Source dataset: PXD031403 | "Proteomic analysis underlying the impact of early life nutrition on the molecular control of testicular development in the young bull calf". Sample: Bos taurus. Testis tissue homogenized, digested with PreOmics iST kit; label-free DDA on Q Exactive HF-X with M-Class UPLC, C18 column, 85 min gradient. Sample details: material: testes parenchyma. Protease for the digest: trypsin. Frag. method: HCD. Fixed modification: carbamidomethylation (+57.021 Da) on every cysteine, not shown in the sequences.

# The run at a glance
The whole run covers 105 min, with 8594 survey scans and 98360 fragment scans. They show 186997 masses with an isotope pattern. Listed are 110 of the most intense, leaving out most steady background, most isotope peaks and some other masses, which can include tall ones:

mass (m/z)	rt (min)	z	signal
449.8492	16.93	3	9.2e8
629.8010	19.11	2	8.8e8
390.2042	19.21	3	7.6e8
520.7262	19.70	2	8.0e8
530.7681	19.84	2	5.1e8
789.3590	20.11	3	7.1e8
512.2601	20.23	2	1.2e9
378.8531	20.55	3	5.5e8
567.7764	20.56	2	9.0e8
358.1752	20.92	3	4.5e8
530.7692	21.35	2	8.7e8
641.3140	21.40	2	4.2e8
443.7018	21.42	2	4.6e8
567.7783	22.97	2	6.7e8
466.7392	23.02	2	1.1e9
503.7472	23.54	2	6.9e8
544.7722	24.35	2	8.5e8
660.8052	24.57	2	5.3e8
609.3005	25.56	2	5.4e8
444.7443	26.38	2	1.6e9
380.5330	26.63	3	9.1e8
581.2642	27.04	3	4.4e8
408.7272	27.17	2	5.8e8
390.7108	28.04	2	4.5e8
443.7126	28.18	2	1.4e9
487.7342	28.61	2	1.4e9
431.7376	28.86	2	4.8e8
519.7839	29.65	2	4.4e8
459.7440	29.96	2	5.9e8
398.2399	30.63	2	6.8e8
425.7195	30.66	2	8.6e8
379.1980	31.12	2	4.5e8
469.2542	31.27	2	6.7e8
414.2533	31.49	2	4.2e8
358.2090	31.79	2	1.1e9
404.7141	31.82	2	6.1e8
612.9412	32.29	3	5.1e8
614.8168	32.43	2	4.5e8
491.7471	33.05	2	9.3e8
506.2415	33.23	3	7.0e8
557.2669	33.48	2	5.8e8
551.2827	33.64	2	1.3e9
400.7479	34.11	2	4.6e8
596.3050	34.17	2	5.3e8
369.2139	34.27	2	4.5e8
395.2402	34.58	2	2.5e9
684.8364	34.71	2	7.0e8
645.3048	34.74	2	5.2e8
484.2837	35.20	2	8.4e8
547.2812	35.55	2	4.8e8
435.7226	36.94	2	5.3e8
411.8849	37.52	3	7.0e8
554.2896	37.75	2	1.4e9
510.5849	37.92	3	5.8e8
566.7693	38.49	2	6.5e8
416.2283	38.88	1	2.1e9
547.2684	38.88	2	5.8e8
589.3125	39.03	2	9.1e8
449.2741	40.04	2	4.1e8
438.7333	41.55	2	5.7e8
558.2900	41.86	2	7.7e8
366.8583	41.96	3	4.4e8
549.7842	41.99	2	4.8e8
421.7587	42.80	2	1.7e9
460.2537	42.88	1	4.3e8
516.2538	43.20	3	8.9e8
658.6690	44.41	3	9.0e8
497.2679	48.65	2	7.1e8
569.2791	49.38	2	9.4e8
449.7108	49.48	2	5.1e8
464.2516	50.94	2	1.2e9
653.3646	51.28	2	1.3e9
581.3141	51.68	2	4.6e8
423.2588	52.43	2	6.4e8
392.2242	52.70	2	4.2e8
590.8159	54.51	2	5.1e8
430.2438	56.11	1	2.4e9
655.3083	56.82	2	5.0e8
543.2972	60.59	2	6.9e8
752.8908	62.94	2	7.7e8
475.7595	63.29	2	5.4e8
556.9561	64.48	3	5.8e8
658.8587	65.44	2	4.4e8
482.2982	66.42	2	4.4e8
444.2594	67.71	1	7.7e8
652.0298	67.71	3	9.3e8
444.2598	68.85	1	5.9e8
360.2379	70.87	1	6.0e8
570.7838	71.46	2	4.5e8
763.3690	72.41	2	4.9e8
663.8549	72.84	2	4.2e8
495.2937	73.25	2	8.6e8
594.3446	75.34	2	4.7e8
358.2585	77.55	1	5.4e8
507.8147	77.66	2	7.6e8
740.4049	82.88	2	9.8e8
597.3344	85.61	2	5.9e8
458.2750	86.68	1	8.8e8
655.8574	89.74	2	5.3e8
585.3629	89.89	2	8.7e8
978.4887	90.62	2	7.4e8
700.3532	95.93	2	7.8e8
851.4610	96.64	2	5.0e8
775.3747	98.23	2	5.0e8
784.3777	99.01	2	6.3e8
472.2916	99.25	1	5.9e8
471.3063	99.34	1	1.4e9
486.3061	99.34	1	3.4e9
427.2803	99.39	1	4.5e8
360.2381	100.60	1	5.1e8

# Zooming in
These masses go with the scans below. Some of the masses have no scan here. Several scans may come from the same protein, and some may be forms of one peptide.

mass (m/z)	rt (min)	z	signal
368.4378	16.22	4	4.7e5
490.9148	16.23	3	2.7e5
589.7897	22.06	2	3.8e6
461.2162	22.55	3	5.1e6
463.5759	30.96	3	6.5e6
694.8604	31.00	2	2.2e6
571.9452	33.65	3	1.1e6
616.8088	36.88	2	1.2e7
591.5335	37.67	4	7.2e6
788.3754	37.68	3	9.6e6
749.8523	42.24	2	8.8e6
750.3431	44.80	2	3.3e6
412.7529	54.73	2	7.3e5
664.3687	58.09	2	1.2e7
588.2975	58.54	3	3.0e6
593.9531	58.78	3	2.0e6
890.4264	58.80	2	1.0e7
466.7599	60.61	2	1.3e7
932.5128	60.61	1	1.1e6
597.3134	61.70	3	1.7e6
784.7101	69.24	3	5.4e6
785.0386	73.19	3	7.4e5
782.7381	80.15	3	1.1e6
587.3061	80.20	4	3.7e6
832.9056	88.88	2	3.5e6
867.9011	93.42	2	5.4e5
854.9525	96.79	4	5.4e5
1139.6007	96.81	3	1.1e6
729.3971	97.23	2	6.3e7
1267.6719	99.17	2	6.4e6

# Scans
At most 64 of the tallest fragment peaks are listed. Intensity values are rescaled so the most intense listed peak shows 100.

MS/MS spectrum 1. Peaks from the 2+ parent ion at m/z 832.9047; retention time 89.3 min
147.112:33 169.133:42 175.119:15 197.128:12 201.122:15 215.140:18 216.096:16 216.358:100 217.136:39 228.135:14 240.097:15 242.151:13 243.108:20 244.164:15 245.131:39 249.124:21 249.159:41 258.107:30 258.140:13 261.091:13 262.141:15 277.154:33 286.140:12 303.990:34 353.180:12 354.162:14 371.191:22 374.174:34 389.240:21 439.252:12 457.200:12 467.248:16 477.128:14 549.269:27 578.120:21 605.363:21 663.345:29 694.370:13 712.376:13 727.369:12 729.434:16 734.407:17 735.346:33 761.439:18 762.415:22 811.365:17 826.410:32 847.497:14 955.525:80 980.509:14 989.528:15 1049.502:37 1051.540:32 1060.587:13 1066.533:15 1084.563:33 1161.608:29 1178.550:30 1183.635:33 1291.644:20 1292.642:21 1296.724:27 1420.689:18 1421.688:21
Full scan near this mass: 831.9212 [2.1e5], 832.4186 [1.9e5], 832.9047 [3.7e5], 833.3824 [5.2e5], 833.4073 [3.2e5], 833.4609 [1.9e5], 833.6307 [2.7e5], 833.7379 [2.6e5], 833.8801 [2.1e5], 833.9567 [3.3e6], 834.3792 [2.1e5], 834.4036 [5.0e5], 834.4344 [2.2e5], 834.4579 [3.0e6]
Ranked matches:
#1 LMELESQVWCLEK - 0.99
Labelled peaks:
y1+: 147.112
a2+: 217.136
b2+: 245.131
y2-H2O+: 258.140
b3+: 374.174
y3+: 389.240
y4+: 549.269
y5+: 735.346
y8+: 1049.502
y9+: 1178.550
y10+: 1291.644
y10+ isotope: 1292.642
y11+: 1420.689
y11+ isotope: 1421.688

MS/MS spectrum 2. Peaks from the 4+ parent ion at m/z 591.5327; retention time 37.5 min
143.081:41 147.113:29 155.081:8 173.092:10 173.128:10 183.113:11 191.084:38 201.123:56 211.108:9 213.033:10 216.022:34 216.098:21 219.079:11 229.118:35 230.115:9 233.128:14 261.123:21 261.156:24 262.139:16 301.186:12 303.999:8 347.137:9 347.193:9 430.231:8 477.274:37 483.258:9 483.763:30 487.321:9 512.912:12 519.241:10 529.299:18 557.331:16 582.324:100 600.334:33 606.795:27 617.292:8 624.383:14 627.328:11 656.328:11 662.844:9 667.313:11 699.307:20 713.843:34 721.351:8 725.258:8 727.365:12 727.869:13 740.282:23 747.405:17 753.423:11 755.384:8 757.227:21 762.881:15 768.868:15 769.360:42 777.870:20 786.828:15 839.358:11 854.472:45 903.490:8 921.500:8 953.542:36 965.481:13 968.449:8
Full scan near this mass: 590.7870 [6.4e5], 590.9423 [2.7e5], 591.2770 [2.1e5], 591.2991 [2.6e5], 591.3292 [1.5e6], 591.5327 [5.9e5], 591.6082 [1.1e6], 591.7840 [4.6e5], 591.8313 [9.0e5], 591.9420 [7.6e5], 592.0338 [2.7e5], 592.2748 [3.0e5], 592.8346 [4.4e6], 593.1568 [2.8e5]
Ranked matches:
#1 SHVEDGDVAEAPRAEQDPAELK - 0.90
Labelled peaks:
y1+: 147.113
y5+: 557.331
y11++: 627.328
y12++: 662.844
y13++: 727.365
y13++ isotope: 727.869
b7+: 740.282
y14++: 762.881
b8+: 839.358

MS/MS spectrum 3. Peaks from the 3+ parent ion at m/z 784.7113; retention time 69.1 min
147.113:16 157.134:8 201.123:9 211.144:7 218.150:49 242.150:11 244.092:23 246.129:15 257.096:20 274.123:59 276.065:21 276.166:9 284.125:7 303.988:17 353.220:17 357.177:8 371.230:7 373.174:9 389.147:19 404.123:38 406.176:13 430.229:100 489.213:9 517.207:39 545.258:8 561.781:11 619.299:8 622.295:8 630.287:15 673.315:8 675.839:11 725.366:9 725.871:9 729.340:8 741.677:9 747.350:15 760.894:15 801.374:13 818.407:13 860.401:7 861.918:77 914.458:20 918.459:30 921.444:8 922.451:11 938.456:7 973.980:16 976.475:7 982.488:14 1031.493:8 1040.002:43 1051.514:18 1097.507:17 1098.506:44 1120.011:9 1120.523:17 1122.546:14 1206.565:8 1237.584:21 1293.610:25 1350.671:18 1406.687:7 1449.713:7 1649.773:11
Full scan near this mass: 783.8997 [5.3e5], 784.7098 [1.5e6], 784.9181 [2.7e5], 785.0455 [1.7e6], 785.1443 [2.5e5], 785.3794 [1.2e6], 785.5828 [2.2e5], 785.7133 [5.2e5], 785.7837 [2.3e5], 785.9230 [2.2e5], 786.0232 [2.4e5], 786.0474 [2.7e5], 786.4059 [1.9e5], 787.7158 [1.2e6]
Ranked matches:
#1 ICDQISDAVLDAHLQQDPDAK - 0.99
Labelled peaks:
y1+: 147.113
y2-NH3+: 201.123
y2+: 218.150
int. QI: 242.150
int. DQ: 244.092
a2+: 246.129
b2+: 274.123
int. CD: 276.065
int. PDA: 284.125
int. DQI: 357.177
int. SDAV: 373.174
b3+: 389.147
int. CDQ: 404.123
y4+: 430.229
a4+: 489.213
b4+: 517.207
y5+: 545.258
y10++: 561.781
y11++: 619.299
b5+: 630.287
y6+: 673.315
y12++: 675.839
y13++: 725.366
y13++ isotope: 725.871
y14++: 760.894
y7+: 801.374
y15++: 818.407
y16++: 861.918
y8+: 914.458
y17++: 918.459
y18-NH3++: 973.980
y18++: 982.488
y19-NH3++: 1031.493
y19++: 1040.002
y9+: 1051.514
b10-NH3+: 1098.506
y20++: 1120.011
y10+: 1122.546
y11+: 1237.584
y12+: 1350.671
y13+: 1449.713

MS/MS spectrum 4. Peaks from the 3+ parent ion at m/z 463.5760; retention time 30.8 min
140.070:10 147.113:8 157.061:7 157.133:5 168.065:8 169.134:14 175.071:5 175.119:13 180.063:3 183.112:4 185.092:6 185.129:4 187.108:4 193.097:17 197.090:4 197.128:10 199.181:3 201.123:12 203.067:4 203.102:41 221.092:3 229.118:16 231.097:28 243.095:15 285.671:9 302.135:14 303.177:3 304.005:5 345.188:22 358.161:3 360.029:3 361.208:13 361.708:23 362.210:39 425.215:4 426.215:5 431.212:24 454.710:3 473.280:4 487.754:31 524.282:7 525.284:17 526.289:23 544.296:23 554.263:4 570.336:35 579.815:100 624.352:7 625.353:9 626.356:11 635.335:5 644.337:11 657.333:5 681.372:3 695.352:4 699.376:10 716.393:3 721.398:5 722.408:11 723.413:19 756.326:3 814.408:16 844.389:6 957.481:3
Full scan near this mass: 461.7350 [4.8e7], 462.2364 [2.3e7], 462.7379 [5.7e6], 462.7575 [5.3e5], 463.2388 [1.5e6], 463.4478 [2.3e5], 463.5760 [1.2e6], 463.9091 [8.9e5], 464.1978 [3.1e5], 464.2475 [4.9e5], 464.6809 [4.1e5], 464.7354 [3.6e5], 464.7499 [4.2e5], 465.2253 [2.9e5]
Ranked matches:
#1 TEALLGDEQTRR - 0.99
Labelled peaks:
int. AL-CO: 157.133
y1+: 175.119
int. AL: 185.129
a2+: 203.102
b2+: 231.097
b3+: 302.135
y5++: 345.188
y7++: 431.212
y8++: 487.754
y9++: 544.296
y10++: 579.815
y11-H2O++: 635.335
y11++: 644.337
y7-NH3+: 844.389
y8-NH3+: 957.481
Further peaks fit a co-eluting peptide: IDEPGLQR [z=2] - b2+ 229.118, y2+ 303.177, b3+ 358.161, y4+ 473.280, y5+ 570.336, y6+ 699.376, y7+ 814.408

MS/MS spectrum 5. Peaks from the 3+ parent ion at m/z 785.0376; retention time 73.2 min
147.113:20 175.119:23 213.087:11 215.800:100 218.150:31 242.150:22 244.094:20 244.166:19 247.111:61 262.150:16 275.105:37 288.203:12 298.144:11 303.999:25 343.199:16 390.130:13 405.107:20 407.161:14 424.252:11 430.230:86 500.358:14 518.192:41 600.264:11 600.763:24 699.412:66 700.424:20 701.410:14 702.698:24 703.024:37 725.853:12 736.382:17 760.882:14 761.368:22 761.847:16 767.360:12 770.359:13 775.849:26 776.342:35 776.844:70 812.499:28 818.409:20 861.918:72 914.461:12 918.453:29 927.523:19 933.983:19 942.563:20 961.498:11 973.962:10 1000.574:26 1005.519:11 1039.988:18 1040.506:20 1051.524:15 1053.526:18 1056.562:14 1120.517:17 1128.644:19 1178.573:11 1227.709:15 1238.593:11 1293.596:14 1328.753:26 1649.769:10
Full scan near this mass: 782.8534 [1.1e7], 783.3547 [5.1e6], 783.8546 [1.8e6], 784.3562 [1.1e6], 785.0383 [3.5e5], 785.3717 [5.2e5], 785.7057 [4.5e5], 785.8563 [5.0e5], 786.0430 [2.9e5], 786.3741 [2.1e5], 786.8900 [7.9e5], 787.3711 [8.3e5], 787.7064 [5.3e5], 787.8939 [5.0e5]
Ranked matches: none found

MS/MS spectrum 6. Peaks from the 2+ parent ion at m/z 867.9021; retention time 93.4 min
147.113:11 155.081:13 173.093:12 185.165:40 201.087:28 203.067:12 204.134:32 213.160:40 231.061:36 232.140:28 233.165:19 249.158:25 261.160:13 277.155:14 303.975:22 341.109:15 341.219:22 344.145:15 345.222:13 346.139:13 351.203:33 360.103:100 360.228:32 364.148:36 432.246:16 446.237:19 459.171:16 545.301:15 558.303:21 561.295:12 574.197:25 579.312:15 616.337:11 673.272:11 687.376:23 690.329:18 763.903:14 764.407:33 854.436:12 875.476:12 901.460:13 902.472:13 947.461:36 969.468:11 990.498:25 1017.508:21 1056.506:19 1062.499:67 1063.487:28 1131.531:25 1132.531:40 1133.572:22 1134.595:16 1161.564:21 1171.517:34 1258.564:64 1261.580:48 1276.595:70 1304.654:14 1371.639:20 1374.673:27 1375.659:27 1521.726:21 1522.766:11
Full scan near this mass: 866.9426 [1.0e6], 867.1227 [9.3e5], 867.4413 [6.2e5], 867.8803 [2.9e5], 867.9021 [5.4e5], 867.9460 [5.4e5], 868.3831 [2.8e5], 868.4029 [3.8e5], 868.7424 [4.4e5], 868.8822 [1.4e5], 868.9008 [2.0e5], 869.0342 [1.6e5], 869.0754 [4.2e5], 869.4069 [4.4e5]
Ranked matches:
#1 EAYLSDSDFQDIFGK - 0.90
Labelled peaks:
y1+: 147.113
a2+: 173.093
b2+: 201.087
y2+: 204.134
b3-H2O+: 346.139
y3+: 351.203
b3+: 364.148
y5-H2O+: 561.295
y5+: 579.312
y7+: 854.436
y8+: 969.468
y9+: 1056.506
y10+: 1171.517
y11+: 1258.564
y12+: 1371.639

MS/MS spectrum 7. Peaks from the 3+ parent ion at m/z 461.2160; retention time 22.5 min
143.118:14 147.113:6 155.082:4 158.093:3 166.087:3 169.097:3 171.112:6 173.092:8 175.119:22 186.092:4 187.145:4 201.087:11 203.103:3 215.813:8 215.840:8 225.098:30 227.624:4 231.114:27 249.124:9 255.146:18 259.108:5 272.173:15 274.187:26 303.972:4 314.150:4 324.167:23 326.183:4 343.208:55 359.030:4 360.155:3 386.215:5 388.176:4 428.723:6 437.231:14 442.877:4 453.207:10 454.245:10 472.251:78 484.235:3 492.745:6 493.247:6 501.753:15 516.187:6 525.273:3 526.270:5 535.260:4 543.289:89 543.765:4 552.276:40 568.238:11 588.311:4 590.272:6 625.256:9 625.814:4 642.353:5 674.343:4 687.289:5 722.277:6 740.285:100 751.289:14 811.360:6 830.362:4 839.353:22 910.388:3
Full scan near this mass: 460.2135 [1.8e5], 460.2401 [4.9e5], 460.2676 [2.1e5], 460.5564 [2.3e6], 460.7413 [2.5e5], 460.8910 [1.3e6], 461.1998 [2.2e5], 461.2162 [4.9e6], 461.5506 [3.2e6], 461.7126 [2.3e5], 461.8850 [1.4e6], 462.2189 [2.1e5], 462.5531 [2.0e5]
Ranked matches:
#1 SHVEDGDVAEAPR - 0.99
Labelled peaks:
int. VA-CO: 143.118
y1-NH3+: 158.093
int. AP: 169.097
int. VA: 171.112
int. AE-CO: 173.092
y1+: 175.119
int. AE: 201.087
b2+: 225.098
y4-H2O++: 227.624
y2-NH3+: 255.146
y2+: 272.173
b3+: 324.167
y3-NH3+: 326.183
y3+: 343.208
b4+: 453.207
y4-H2O+: 454.245
y4+: 472.251
y5-H2O+: 525.273
y5+: 543.289
b5+: 568.238
b6+: 625.256
y6+: 642.353
b7-H2O+: 722.277
b7+: 740.285
a8+: 811.360
b8+: 839.353
b9+: 910.388

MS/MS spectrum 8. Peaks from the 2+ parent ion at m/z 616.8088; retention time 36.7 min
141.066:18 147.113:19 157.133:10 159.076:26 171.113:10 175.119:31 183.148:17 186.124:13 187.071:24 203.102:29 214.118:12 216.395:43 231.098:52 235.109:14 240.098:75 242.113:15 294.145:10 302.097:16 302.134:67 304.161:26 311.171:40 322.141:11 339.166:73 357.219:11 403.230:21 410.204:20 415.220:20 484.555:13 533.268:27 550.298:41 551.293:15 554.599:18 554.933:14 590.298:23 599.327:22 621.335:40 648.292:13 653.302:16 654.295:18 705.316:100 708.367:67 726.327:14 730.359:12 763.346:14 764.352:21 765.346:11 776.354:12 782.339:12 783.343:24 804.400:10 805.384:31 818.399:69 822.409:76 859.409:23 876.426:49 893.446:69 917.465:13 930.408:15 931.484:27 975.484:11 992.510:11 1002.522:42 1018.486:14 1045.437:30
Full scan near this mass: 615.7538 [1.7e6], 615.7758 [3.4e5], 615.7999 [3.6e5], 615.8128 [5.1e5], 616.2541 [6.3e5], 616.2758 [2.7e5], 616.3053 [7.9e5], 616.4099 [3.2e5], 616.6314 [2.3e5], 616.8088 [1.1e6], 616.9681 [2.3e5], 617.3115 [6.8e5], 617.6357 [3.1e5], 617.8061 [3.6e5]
Compared with scan 4, this peptide measures about 156.10 Da lighter. Shared peaks include scan 4's b2+, b3+ and y1+.
Ranked matches:
#1 TEALLGDEQTR - 0.99
Labelled peaks:
y1+: 175.119
a2+: 203.102
b2+: 231.098
int. GDE: 302.097
b3+: 302.134
b4+: 415.220
y4+: 533.268
y5+: 648.292
y6+: 705.316
y7+: 818.399
y8+: 931.484
y9+: 1002.522

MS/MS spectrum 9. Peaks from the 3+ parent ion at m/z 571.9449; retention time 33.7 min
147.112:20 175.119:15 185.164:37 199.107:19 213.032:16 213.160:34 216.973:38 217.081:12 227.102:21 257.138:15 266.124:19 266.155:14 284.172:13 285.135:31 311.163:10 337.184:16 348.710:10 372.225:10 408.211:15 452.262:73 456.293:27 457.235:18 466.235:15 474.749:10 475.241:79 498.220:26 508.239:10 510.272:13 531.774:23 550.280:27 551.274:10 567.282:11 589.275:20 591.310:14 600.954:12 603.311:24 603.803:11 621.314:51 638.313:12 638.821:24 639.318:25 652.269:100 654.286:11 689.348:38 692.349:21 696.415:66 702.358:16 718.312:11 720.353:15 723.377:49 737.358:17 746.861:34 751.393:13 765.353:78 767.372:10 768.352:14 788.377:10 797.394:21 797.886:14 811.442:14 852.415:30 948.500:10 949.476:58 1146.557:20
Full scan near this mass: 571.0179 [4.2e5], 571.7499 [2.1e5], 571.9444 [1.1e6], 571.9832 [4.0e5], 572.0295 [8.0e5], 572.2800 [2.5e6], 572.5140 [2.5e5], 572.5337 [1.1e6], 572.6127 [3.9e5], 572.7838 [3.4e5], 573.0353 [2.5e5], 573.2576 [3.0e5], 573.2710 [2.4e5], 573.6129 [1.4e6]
Ranked matches:
#1 HQAAEDLPEGVDPAHK - 0.99
Labelled peaks:
y1+: 147.112
b2+: 266.124
y2+: 284.172
y4+: 452.262
y9-H2O++: 466.235
y9++: 475.241
int. PEGVD: 498.220
y10++: 531.774
y5+: 567.282
b6+: 652.269
y7+: 723.377
a7+: 737.358
b7+: 765.353
y8+: 852.415
y9+: 949.476
Further peaks fit a co-eluting peptide: HFPPAAATDTAADAHDPARPGAK [z=4] - b2+ 285.135, y4+ 372.225, b5+ 550.280, b6+ 621.314, b7+ 692.349, y7+ 696.415, y8+ 811.442, y9+ 948.500

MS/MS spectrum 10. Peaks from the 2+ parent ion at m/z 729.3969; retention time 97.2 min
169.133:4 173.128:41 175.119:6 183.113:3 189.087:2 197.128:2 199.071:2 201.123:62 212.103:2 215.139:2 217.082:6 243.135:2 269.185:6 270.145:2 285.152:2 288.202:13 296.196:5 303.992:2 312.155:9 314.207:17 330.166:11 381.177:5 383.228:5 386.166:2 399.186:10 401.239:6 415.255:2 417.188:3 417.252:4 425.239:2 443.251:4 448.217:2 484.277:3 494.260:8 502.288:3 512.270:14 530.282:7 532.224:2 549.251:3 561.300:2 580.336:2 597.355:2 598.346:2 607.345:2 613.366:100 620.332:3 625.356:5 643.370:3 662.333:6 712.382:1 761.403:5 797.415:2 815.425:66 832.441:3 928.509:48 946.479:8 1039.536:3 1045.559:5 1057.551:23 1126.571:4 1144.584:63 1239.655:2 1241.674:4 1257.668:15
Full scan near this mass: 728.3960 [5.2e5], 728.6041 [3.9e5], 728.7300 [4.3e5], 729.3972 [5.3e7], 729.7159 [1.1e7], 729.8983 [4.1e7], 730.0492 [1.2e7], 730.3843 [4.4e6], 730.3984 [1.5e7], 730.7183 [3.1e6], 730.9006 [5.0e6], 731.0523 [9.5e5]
Ranked matches:
#1 SLLSELSDPVELR - 0.99
Labelled peaks:
int. PV-CO: 169.133
a2+: 173.128
y1+: 175.119
b2-H2O+: 183.113
int. SE-CO: 189.087
int. PV: 197.128
int. SE-H2O: 199.071
b2+: 201.123
int. EL-CO: 215.139
int. SE: 217.082
int. EL: 243.135
y2+: 288.202
b3-H2O+: 296.196
int. DPV: 312.155
b3+: 314.207
int. LSE: 330.166
b4-H2O+: 383.228
int. SDPV: 399.186
b4+: 401.239
int. LLSE: 443.251
a5+: 502.288
b5-H2O+: 512.270
b5+: 530.282
y5+: 613.366
y11-H2O++: 620.332
b6-H2O+: 625.356
b6+: 643.370
b7-H2O+: 712.382
y7-H2O+: 797.415
y7+: 815.425
y8+: 928.509
y9-H2O+: 1039.536
y9+: 1057.551
y10-H2O+: 1126.571
y10+: 1144.584
y11-H2O+: 1239.655
y11+: 1257.668

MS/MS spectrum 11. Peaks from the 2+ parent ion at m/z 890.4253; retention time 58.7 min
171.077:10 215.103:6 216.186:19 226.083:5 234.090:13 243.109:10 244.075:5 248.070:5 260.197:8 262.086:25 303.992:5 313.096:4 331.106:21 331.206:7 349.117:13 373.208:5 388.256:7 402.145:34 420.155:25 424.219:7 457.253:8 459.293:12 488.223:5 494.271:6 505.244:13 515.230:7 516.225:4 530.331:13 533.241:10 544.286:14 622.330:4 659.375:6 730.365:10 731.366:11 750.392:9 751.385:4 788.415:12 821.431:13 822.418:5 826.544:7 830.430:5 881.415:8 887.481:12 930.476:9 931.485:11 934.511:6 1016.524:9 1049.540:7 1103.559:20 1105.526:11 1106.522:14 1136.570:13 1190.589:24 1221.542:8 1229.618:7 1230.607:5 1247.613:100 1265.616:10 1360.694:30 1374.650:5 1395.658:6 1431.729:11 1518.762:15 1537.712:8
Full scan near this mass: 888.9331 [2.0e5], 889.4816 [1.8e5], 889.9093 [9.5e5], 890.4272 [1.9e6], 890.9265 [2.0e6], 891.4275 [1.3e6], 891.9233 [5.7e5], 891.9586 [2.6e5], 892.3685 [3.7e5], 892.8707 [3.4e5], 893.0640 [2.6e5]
Ranked matches:
#1 CTSALGSSEVEEAAQLK - 0.99
Labelled peaks:
a2+: 234.090
b2-H2O+: 244.075
y2+: 260.197
b2+: 262.086
b3-H2O+: 331.106
b3+: 349.117
int. TSAL: 373.208
y3+: 388.256
b4-H2O+: 402.145
b4+: 420.155
y4+: 459.293
a5+: 505.244
b5-H2O+: 515.230
y5+: 530.331
b5+: 533.241
y6+: 659.375
y7+: 788.415
precursor-H2O++: 881.415
y8+: 887.481
y9+: 1016.524
y10+: 1103.559
y11+: 1190.589
y12+: 1247.613
y13+: 1360.694
y14+: 1431.729
y15+: 1518.762
Further peaks fit a co-eluting peptide: NQYDNDVTVWSPQGR [z=2] - b2+ 243.109, y4+ 457.253, y5+ 544.286, y6+ 730.365, y8+ 930.476

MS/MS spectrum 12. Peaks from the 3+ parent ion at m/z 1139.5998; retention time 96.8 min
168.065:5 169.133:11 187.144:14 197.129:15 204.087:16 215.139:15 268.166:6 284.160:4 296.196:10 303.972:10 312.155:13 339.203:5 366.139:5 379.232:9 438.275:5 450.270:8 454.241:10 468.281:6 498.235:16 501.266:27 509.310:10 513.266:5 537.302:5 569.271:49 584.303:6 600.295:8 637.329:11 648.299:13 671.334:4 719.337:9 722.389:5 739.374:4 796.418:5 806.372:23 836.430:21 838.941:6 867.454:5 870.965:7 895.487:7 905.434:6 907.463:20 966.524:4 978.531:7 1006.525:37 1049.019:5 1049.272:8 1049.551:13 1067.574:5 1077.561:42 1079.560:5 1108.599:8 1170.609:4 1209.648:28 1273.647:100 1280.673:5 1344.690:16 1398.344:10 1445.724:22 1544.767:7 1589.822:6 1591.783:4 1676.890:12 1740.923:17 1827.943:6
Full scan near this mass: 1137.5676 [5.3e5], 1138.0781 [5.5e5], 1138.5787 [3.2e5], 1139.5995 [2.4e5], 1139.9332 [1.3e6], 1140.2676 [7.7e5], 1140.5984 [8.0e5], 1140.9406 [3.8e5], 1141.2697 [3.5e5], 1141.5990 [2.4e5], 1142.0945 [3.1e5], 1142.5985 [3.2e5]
Ranked matches:
#1 DPVWAPAVAVAPTSVQSPVVTAPVATVSAM(+15.99)PQEK - 0.99
Labelled peaks:
int. PV-CO: 169.133
int. PV: 197.129
int. PAV: 268.166
a3+: 284.160
int. PVV: 296.196
b3+: 312.155
int. APAV: 339.203
int. PVWA: 454.241
int. PVVTA: 468.281
b4+: 498.235
y4+: 501.266
int. PAVAVA: 509.310
int. PTSVQ: 513.266
b5+: 569.271
y5-CH4SO+: 584.303
int. PTSVQS: 600.295
y12++: 637.329
y5+: 648.299
y6+: 719.337
y7+: 806.372
b8+: 836.430
y17++: 870.965
y8+: 905.434
b9+: 907.463
b10+: 1006.525
b11+: 1077.561
y23++: 1170.609
y12-CH4SO+: 1209.648
y12+: 1273.647
y13+: 1344.690
y14+: 1445.724
b16+: 1589.822
b17+: 1676.890
y17+: 1740.923
y18+: 1827.943

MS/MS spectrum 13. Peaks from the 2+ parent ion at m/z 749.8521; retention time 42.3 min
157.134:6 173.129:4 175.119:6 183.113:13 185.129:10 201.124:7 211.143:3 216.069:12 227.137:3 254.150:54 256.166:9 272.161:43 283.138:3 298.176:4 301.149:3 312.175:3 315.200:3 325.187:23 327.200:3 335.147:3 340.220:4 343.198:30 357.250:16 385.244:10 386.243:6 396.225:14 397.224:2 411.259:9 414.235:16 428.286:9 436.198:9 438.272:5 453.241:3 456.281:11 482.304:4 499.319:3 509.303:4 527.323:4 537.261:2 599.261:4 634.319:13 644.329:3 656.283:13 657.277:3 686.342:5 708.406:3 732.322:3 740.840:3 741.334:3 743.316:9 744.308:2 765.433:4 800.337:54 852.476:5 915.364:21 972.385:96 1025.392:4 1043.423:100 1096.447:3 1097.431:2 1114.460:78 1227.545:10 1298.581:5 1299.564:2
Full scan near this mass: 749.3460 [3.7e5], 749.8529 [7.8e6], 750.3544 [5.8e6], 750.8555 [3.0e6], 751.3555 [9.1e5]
Ranked matches:
#1 LSALAAGDGSGYTCR - 0.99
Labelled peaks:
int. AL-CO: 157.134
a2+: 173.129
y1+: 175.119
b2-H2O+: 183.113
int. AL: 185.129
b2+: 201.124
b3-H2O+: 254.150
int. ALA: 256.166
b3+: 272.161
y2+: 335.147
int. SALA: 343.198
a4+: 357.250
b4+: 385.244
a5+: 428.286
y3+: 436.198
b5-H2O+: 438.272
b5+: 456.281
b6+: 527.323
y4+: 599.261
y5+: 656.283
precursor-H2O++: 740.840
precursor-NH3++: 741.334
y6+: 743.316
y7+: 800.337
y8+: 915.364
y9+: 972.385
y10+: 1043.423
y11-H2O+: 1096.447
y11-NH3+: 1097.431
y11+: 1114.460
y12+: 1227.545
y13+: 1298.581

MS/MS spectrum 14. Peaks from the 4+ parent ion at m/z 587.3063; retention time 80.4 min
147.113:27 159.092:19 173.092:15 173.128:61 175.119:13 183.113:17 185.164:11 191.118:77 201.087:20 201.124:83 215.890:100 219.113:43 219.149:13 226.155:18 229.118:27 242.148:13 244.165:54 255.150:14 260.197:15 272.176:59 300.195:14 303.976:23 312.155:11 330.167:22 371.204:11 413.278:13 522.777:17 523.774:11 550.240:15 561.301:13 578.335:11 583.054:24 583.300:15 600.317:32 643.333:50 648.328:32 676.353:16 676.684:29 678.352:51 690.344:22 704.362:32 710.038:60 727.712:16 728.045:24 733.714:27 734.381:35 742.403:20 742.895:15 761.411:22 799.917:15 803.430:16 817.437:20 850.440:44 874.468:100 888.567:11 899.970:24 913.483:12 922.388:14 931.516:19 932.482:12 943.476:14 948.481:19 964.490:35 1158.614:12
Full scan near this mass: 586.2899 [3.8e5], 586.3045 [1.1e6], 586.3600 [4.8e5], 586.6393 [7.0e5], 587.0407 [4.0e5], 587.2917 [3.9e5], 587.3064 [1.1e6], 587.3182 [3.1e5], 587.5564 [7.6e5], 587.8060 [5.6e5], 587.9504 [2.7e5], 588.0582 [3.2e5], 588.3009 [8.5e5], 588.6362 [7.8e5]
Ranked matches:
#1 FATVEVTDKPVDEALREAMPK - 0.99
Labelled peaks:
y1+: 147.113
a2+: 191.118
b2+: 219.113
y2-H2O+: 226.155
y2+: 244.165
int. PVD: 312.155
int. TVE: 330.167
y9++: 522.777
precursor-NH3++++: 583.054
precursor-NH3++++ isotope: 583.300
y16+++: 600.317
y17+++: 643.333
y18+++: 676.353
y18+++ isotope: 676.684
y12++: 678.352
y19+++: 710.038
y20+++: 733.714
y13++: 742.403
y14++: 799.917
y15++: 850.440
y16++: 899.970
y17++: 964.490

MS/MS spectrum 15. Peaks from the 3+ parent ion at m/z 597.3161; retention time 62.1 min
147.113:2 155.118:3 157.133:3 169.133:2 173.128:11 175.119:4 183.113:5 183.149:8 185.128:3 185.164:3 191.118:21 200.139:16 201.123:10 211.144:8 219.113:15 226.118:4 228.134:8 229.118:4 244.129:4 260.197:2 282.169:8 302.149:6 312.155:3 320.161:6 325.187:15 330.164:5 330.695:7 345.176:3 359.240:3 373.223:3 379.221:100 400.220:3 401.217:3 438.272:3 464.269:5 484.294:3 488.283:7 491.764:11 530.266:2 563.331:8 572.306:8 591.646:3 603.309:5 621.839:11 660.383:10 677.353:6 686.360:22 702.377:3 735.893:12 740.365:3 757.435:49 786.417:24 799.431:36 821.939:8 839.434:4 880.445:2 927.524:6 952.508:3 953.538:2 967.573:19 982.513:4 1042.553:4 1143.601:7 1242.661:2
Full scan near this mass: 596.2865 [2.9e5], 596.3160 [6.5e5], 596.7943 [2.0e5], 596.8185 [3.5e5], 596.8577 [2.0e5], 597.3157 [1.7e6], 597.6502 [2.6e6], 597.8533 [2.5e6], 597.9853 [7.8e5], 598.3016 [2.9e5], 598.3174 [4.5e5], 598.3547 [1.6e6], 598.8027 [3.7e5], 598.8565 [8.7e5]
Against scan 14, this peptide measures about 556.27 Da lighter. The peaks in common include that scan's b2+. Moved by the same mass, divided by the ion's charge: scan 14's y12++ to 400.220 (y7++ here), y13++ to 464.269 (y8++ here), y15++ to 572.306 (y10++ here), y16++ to 621.839 (y11++ here), y17++ to 686.360 (y12++ here).
Ranked matches:
#1 FATVEVTDKPVDEALR - 0.99
Labelled peaks:
y1+: 175.119
a2+: 191.118
b2+: 219.113
b3-H2O+: 302.149
int. PVD: 312.155
b3+: 320.161
int. TVE: 330.164
int. TDK: 345.176
y3+: 359.240
y7++: 400.220
b4-H2O+: 401.217
y8++: 464.269
y4+: 488.283
b5-H2O+: 530.266
y10++: 572.306
precursor-NH3+++: 591.646
y5+: 603.309
y11++: 621.839
y12-H2O++: 677.353
y12++: 686.360
y6+: 702.377
y13++: 735.893
y14++: 786.417
y7+: 799.431
y15++: 821.939
y8+: 927.524
y9+: 1042.553
y10+: 1143.601
y11+: 1242.661
Further peaks fit a co-eluting peptide: NLPLPPPPPPR [z=2] - b2+ 228.134, b3+ 325.187, b4+ 438.272, y5+ 563.331, y6+ 660.383, y7+ 757.435, y9+ 967.573

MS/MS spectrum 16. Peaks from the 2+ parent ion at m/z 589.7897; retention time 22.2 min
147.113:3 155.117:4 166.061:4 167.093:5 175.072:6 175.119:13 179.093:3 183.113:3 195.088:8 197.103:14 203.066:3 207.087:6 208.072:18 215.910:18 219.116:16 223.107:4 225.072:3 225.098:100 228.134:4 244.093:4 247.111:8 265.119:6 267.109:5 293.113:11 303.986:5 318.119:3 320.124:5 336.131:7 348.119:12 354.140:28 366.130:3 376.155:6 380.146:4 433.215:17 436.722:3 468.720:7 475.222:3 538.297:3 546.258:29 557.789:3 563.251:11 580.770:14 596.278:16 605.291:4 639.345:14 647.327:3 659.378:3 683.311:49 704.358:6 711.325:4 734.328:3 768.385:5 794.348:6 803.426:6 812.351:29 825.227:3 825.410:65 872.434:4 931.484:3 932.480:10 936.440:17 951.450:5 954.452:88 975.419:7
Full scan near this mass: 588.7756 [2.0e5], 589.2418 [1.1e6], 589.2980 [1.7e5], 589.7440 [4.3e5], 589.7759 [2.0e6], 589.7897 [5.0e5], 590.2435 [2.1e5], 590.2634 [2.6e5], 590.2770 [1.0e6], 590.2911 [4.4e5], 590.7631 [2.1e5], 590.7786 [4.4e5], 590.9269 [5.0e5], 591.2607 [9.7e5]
Ranked matches:
#1 M(+15.99)VEVVQN(+0.98)QSK - 0.25
#2 M(+15.99)VEVVQ(+0.98)NQSK - 0.20
#3 M(+15.99)VEVVQNQ(+0.98)SK - 0.10
Labelled peaks for the leading candidate:
y1+: 147.113
b2-CH4SO+: 183.113
a2+: 219.116
b2+: 247.111
b3+: 376.155
b4+: 475.222
precursor-CH4SO++: 557.789
y5+: 605.291
y6+: 704.358
y7+: 803.426

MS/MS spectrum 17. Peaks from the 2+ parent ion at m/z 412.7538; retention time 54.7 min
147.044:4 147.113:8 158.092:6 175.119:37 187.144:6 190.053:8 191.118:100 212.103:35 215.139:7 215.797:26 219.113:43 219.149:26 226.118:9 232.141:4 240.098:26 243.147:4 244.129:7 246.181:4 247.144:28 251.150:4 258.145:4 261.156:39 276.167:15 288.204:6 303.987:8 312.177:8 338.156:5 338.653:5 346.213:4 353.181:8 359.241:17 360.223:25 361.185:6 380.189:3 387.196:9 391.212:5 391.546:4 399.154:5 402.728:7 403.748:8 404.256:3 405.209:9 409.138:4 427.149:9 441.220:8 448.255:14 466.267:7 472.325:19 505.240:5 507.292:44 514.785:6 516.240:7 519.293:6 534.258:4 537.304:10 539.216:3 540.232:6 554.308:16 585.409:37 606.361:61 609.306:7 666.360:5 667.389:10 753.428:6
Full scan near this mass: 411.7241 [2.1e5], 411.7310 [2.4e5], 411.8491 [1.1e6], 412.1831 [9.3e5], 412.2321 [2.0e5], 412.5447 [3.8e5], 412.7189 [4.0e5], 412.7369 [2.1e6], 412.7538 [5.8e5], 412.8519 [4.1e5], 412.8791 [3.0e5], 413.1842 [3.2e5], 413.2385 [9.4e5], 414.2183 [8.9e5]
Ranked matches:
#1 (-17.03)-QQLLALR - 0.99
Labelled peaks:
y1-NH3+: 158.092
y1+: 175.119
a2+: 212.103
b2+: 240.098
y2+: 288.204
b3+: 353.181
y3+: 359.241
precursor-H2O++: 403.748
b4-H2O+: 448.255
b4+: 466.267
y4+: 472.325
b5-H2O+: 519.293
b5+: 537.304
y5+: 585.409
Further peaks fit a co-eluting peptide: AFVFVNK [z=2] - y1+ 147.113, b2+ 219.113, y2+ 261.156, y3+ 360.223, y4+ 507.292, y5+ 606.361, y6+ 753.428

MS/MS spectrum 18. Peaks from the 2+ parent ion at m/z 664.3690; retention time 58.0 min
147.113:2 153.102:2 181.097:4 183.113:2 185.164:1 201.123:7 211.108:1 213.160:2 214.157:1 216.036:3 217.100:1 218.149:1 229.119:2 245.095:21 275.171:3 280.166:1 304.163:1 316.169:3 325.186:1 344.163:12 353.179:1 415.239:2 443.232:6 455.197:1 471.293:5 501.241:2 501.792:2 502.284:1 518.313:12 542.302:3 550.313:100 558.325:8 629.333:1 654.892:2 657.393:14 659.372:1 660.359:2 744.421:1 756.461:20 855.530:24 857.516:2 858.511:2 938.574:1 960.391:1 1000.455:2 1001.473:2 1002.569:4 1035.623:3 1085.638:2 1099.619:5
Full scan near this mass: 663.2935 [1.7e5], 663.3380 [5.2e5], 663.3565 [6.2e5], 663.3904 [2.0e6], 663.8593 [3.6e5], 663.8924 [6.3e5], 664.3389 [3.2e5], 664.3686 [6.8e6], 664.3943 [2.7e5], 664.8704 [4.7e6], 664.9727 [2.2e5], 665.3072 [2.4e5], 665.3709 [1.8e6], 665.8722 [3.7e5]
Ranked matches:
#1 EVPM(+15.99)VVVSPVGAK - 0.99
Labelled peaks:
y1+: 147.113
a2+: 201.123
b2-H2O+: 211.108
int. PM(+15.99)-CO: 217.100
y2+: 218.149
b2+: 229.119
int. PM(+15.99): 245.095
y3+: 275.171
int. PVGA: 325.186
int. VPM(+15.99): 344.163
int. VPM(+15.99)V: 443.232
b4-H2O+: 455.197
y5+: 471.293
y11-CH4SO++: 518.313
int. PM(+15.99)VVV: 542.302
y11++: 550.313
y6+: 558.325
int. PM(+15.99)VVVS: 629.333
y7+: 657.393
y8+: 756.461
y9+: 855.530
y10+: 1002.569
y11-CH4SO+: 1035.623
y11+: 1099.619

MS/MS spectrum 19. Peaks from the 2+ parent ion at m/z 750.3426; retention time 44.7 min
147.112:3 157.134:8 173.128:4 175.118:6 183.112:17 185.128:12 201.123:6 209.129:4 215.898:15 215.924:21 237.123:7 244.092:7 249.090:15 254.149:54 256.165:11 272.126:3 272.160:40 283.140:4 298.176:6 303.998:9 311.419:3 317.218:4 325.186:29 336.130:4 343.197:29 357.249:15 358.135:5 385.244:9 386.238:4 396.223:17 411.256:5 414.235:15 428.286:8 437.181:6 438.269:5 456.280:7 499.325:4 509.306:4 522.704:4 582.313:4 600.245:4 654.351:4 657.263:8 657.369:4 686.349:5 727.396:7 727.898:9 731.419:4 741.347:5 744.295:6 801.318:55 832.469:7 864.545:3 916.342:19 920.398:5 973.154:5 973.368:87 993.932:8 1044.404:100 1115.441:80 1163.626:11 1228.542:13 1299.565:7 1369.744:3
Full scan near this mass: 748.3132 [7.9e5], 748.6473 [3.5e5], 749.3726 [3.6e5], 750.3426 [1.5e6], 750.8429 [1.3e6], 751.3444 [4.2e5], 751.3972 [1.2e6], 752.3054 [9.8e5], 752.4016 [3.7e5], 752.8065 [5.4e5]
Ranked matches: not identified

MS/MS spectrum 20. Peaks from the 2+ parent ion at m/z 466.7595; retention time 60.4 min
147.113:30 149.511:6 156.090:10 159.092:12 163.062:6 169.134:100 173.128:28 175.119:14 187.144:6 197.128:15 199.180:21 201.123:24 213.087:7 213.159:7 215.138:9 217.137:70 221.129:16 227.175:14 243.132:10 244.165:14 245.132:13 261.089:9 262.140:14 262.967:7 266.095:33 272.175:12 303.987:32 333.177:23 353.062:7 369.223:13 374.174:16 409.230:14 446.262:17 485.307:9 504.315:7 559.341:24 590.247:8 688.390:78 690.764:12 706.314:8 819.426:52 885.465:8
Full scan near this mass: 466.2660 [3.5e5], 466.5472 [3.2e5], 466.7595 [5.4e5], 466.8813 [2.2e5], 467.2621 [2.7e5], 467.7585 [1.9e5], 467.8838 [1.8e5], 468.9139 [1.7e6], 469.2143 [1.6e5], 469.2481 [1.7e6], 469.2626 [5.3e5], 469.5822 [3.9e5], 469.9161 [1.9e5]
Ranked matches:
#1 LMEILADK - 0.99
Labelled peaks:
y1+: 147.113
int. IL-CO: 199.180
int. EI-CO: 215.138
a2+: 217.137
int. IL: 227.175
int. EI: 243.132
b2+: 245.132
int. ME: 261.089
y2+: 262.140
y3+: 333.177
b3+: 374.174
y4+: 446.262
y5+: 559.341
y6+: 688.390
y7+: 819.426

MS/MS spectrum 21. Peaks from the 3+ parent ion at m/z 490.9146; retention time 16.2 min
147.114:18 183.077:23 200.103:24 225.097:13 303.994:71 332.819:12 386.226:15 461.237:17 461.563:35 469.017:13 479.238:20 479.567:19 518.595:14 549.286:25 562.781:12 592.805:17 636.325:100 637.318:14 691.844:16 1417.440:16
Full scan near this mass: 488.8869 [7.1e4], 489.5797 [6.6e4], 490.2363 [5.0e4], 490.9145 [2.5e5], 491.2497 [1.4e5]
Ranked matches:
#1 AQSSHASLRADAEK - 0.90
Labelled peaks:
y1+: 147.114
b2-NH3+: 183.077
b2+: 200.103
b9-NH3++: 461.237
y10++: 549.286
b11++: 562.781
y11++: 592.805
y12++: 636.325
y13-NH3++: 691.844

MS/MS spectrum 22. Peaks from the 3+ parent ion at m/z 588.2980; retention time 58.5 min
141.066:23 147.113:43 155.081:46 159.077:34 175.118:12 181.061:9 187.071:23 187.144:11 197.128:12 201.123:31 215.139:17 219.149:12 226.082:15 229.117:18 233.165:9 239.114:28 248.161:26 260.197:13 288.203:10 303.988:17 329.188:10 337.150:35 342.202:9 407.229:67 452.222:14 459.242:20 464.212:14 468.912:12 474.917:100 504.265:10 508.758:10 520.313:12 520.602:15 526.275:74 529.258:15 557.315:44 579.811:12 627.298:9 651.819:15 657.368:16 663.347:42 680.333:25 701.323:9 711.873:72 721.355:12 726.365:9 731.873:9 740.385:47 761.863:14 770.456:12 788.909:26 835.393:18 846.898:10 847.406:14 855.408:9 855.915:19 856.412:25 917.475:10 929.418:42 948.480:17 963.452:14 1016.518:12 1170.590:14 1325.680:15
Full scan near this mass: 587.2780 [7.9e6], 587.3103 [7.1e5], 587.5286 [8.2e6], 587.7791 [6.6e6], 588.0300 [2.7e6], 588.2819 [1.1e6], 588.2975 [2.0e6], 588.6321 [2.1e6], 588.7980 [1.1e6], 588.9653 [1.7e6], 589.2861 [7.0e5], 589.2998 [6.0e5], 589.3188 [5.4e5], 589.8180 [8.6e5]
Ranked matches:
#1 GEPGPPDANGTLHLPYK - 0.99
Labelled peaks:
y1+: 147.113
a2+: 159.077
b2+: 187.071
y5++: 329.188
y3+: 407.229
int. PGPPD: 464.212
y4+: 520.313
y15+++: 526.275
y5+: 657.368
y12++: 663.347
y13++: 711.873
y14-NH3++: 731.873
y14++: 740.385
y6+: 770.456
y15++: 788.909
y12+: 1325.680

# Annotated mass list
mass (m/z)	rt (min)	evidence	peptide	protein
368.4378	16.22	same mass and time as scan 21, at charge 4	AQSSHASLRADAEK	RRBP1
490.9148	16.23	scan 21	AQSSHASLRADAEK	RRBP1
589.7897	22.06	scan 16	M(+15.99)VEVVQN(+0.98)QSK (only a guess)	RRBP1, if the peptide is right
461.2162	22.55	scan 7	SHVEDGDVAEAPR	RRBP1
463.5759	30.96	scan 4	TEALLGDEQTRR	RRBP1
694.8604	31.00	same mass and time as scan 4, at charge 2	TEALLGDEQTRR	RRBP1
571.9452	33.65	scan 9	HQAAEDLPEGVDPAHK	VILL
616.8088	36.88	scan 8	TEALLGDEQTR	RRBP1
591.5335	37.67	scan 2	SHVEDGDVAEAPRAEQDPAELK	RRBP1
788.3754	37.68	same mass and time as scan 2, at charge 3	SHVEDGDVAEAPRAEQDPAELK	RRBP1
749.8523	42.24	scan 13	LSALAAGDGSGYTCR	A1BG
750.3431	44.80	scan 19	not assigned	-
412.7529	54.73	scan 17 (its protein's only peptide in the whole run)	(-17.03)-QQLLALR	Coiled-coil domain containing 162 (A0AAA9TGU0) (rests on one peptide)
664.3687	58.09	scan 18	EVPM(+15.99)VVVSPVGAK	RRBP1
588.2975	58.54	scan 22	GEPGPPDANGTLHLPYK	RRBP1
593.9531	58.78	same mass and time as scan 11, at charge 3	CTSALGSSEVEEAAQLK	RRBP1
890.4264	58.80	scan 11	CTSALGSSEVEEAAQLK	RRBP1
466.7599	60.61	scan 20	LMEILADK	RRBP1
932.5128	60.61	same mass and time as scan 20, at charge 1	LMEILADK	RRBP1
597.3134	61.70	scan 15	FATVEVTDKPVDEALR	HEBP1
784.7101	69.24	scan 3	ICDQISDAVLDAHLQQDPDAK	MAT2A
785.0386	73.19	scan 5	not assigned	-
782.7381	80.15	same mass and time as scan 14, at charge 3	FATVEVTDKPVDEALREAMPK	HEBP1
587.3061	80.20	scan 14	FATVEVTDKPVDEALREAMPK	HEBP1
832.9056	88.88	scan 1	LMELESQVWCLEK	RRBP1
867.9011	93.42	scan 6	EAYLSDSDFQDIFGK	VILL
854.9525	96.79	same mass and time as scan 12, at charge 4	DPVWAPAVAVAPTSVQSPVVTAPVATVSAM(+15.99)PQEK	RRBP1
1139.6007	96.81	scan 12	DPVWAPAVAVAPTSVQSPVVTAPVATVSAM(+15.99)PQEK	RRBP1
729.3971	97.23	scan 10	SLLSELSDPVELR	A1BG
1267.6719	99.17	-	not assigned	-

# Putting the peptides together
- Scans 1, 2, 4, 7, 8, 11, 12, 18, 20, 21 and 22: 11 peptides of Ribosome binding protein 1 (RRBP1, F1MDC1). These scans cover residues 98-131, 176-188, 787-803, 822-829, 1046-1059, 1138-1150, 1412-1433, 1439-1450 and 1476-1492 of its 1551 residues. Scan 16 may belong here too.
- Scans 6 and 9: 2 peptides of Villin like (VILL, A0A3Q1M397). These scans cover residues 836-866 of its 889 residues.
- Scans 10 and 13: 2 peptides of Alpha-1B-glycoprotein (A1BG, Q2KJF1). These scans cover residues 269-283 and 487-499 of its 503 residues.
- Scans 14 and 15: 2 peptides of Heme-binding protein 1 (HEBP1, Q148C9). These scans cover residues 41-61 of its 191 residues.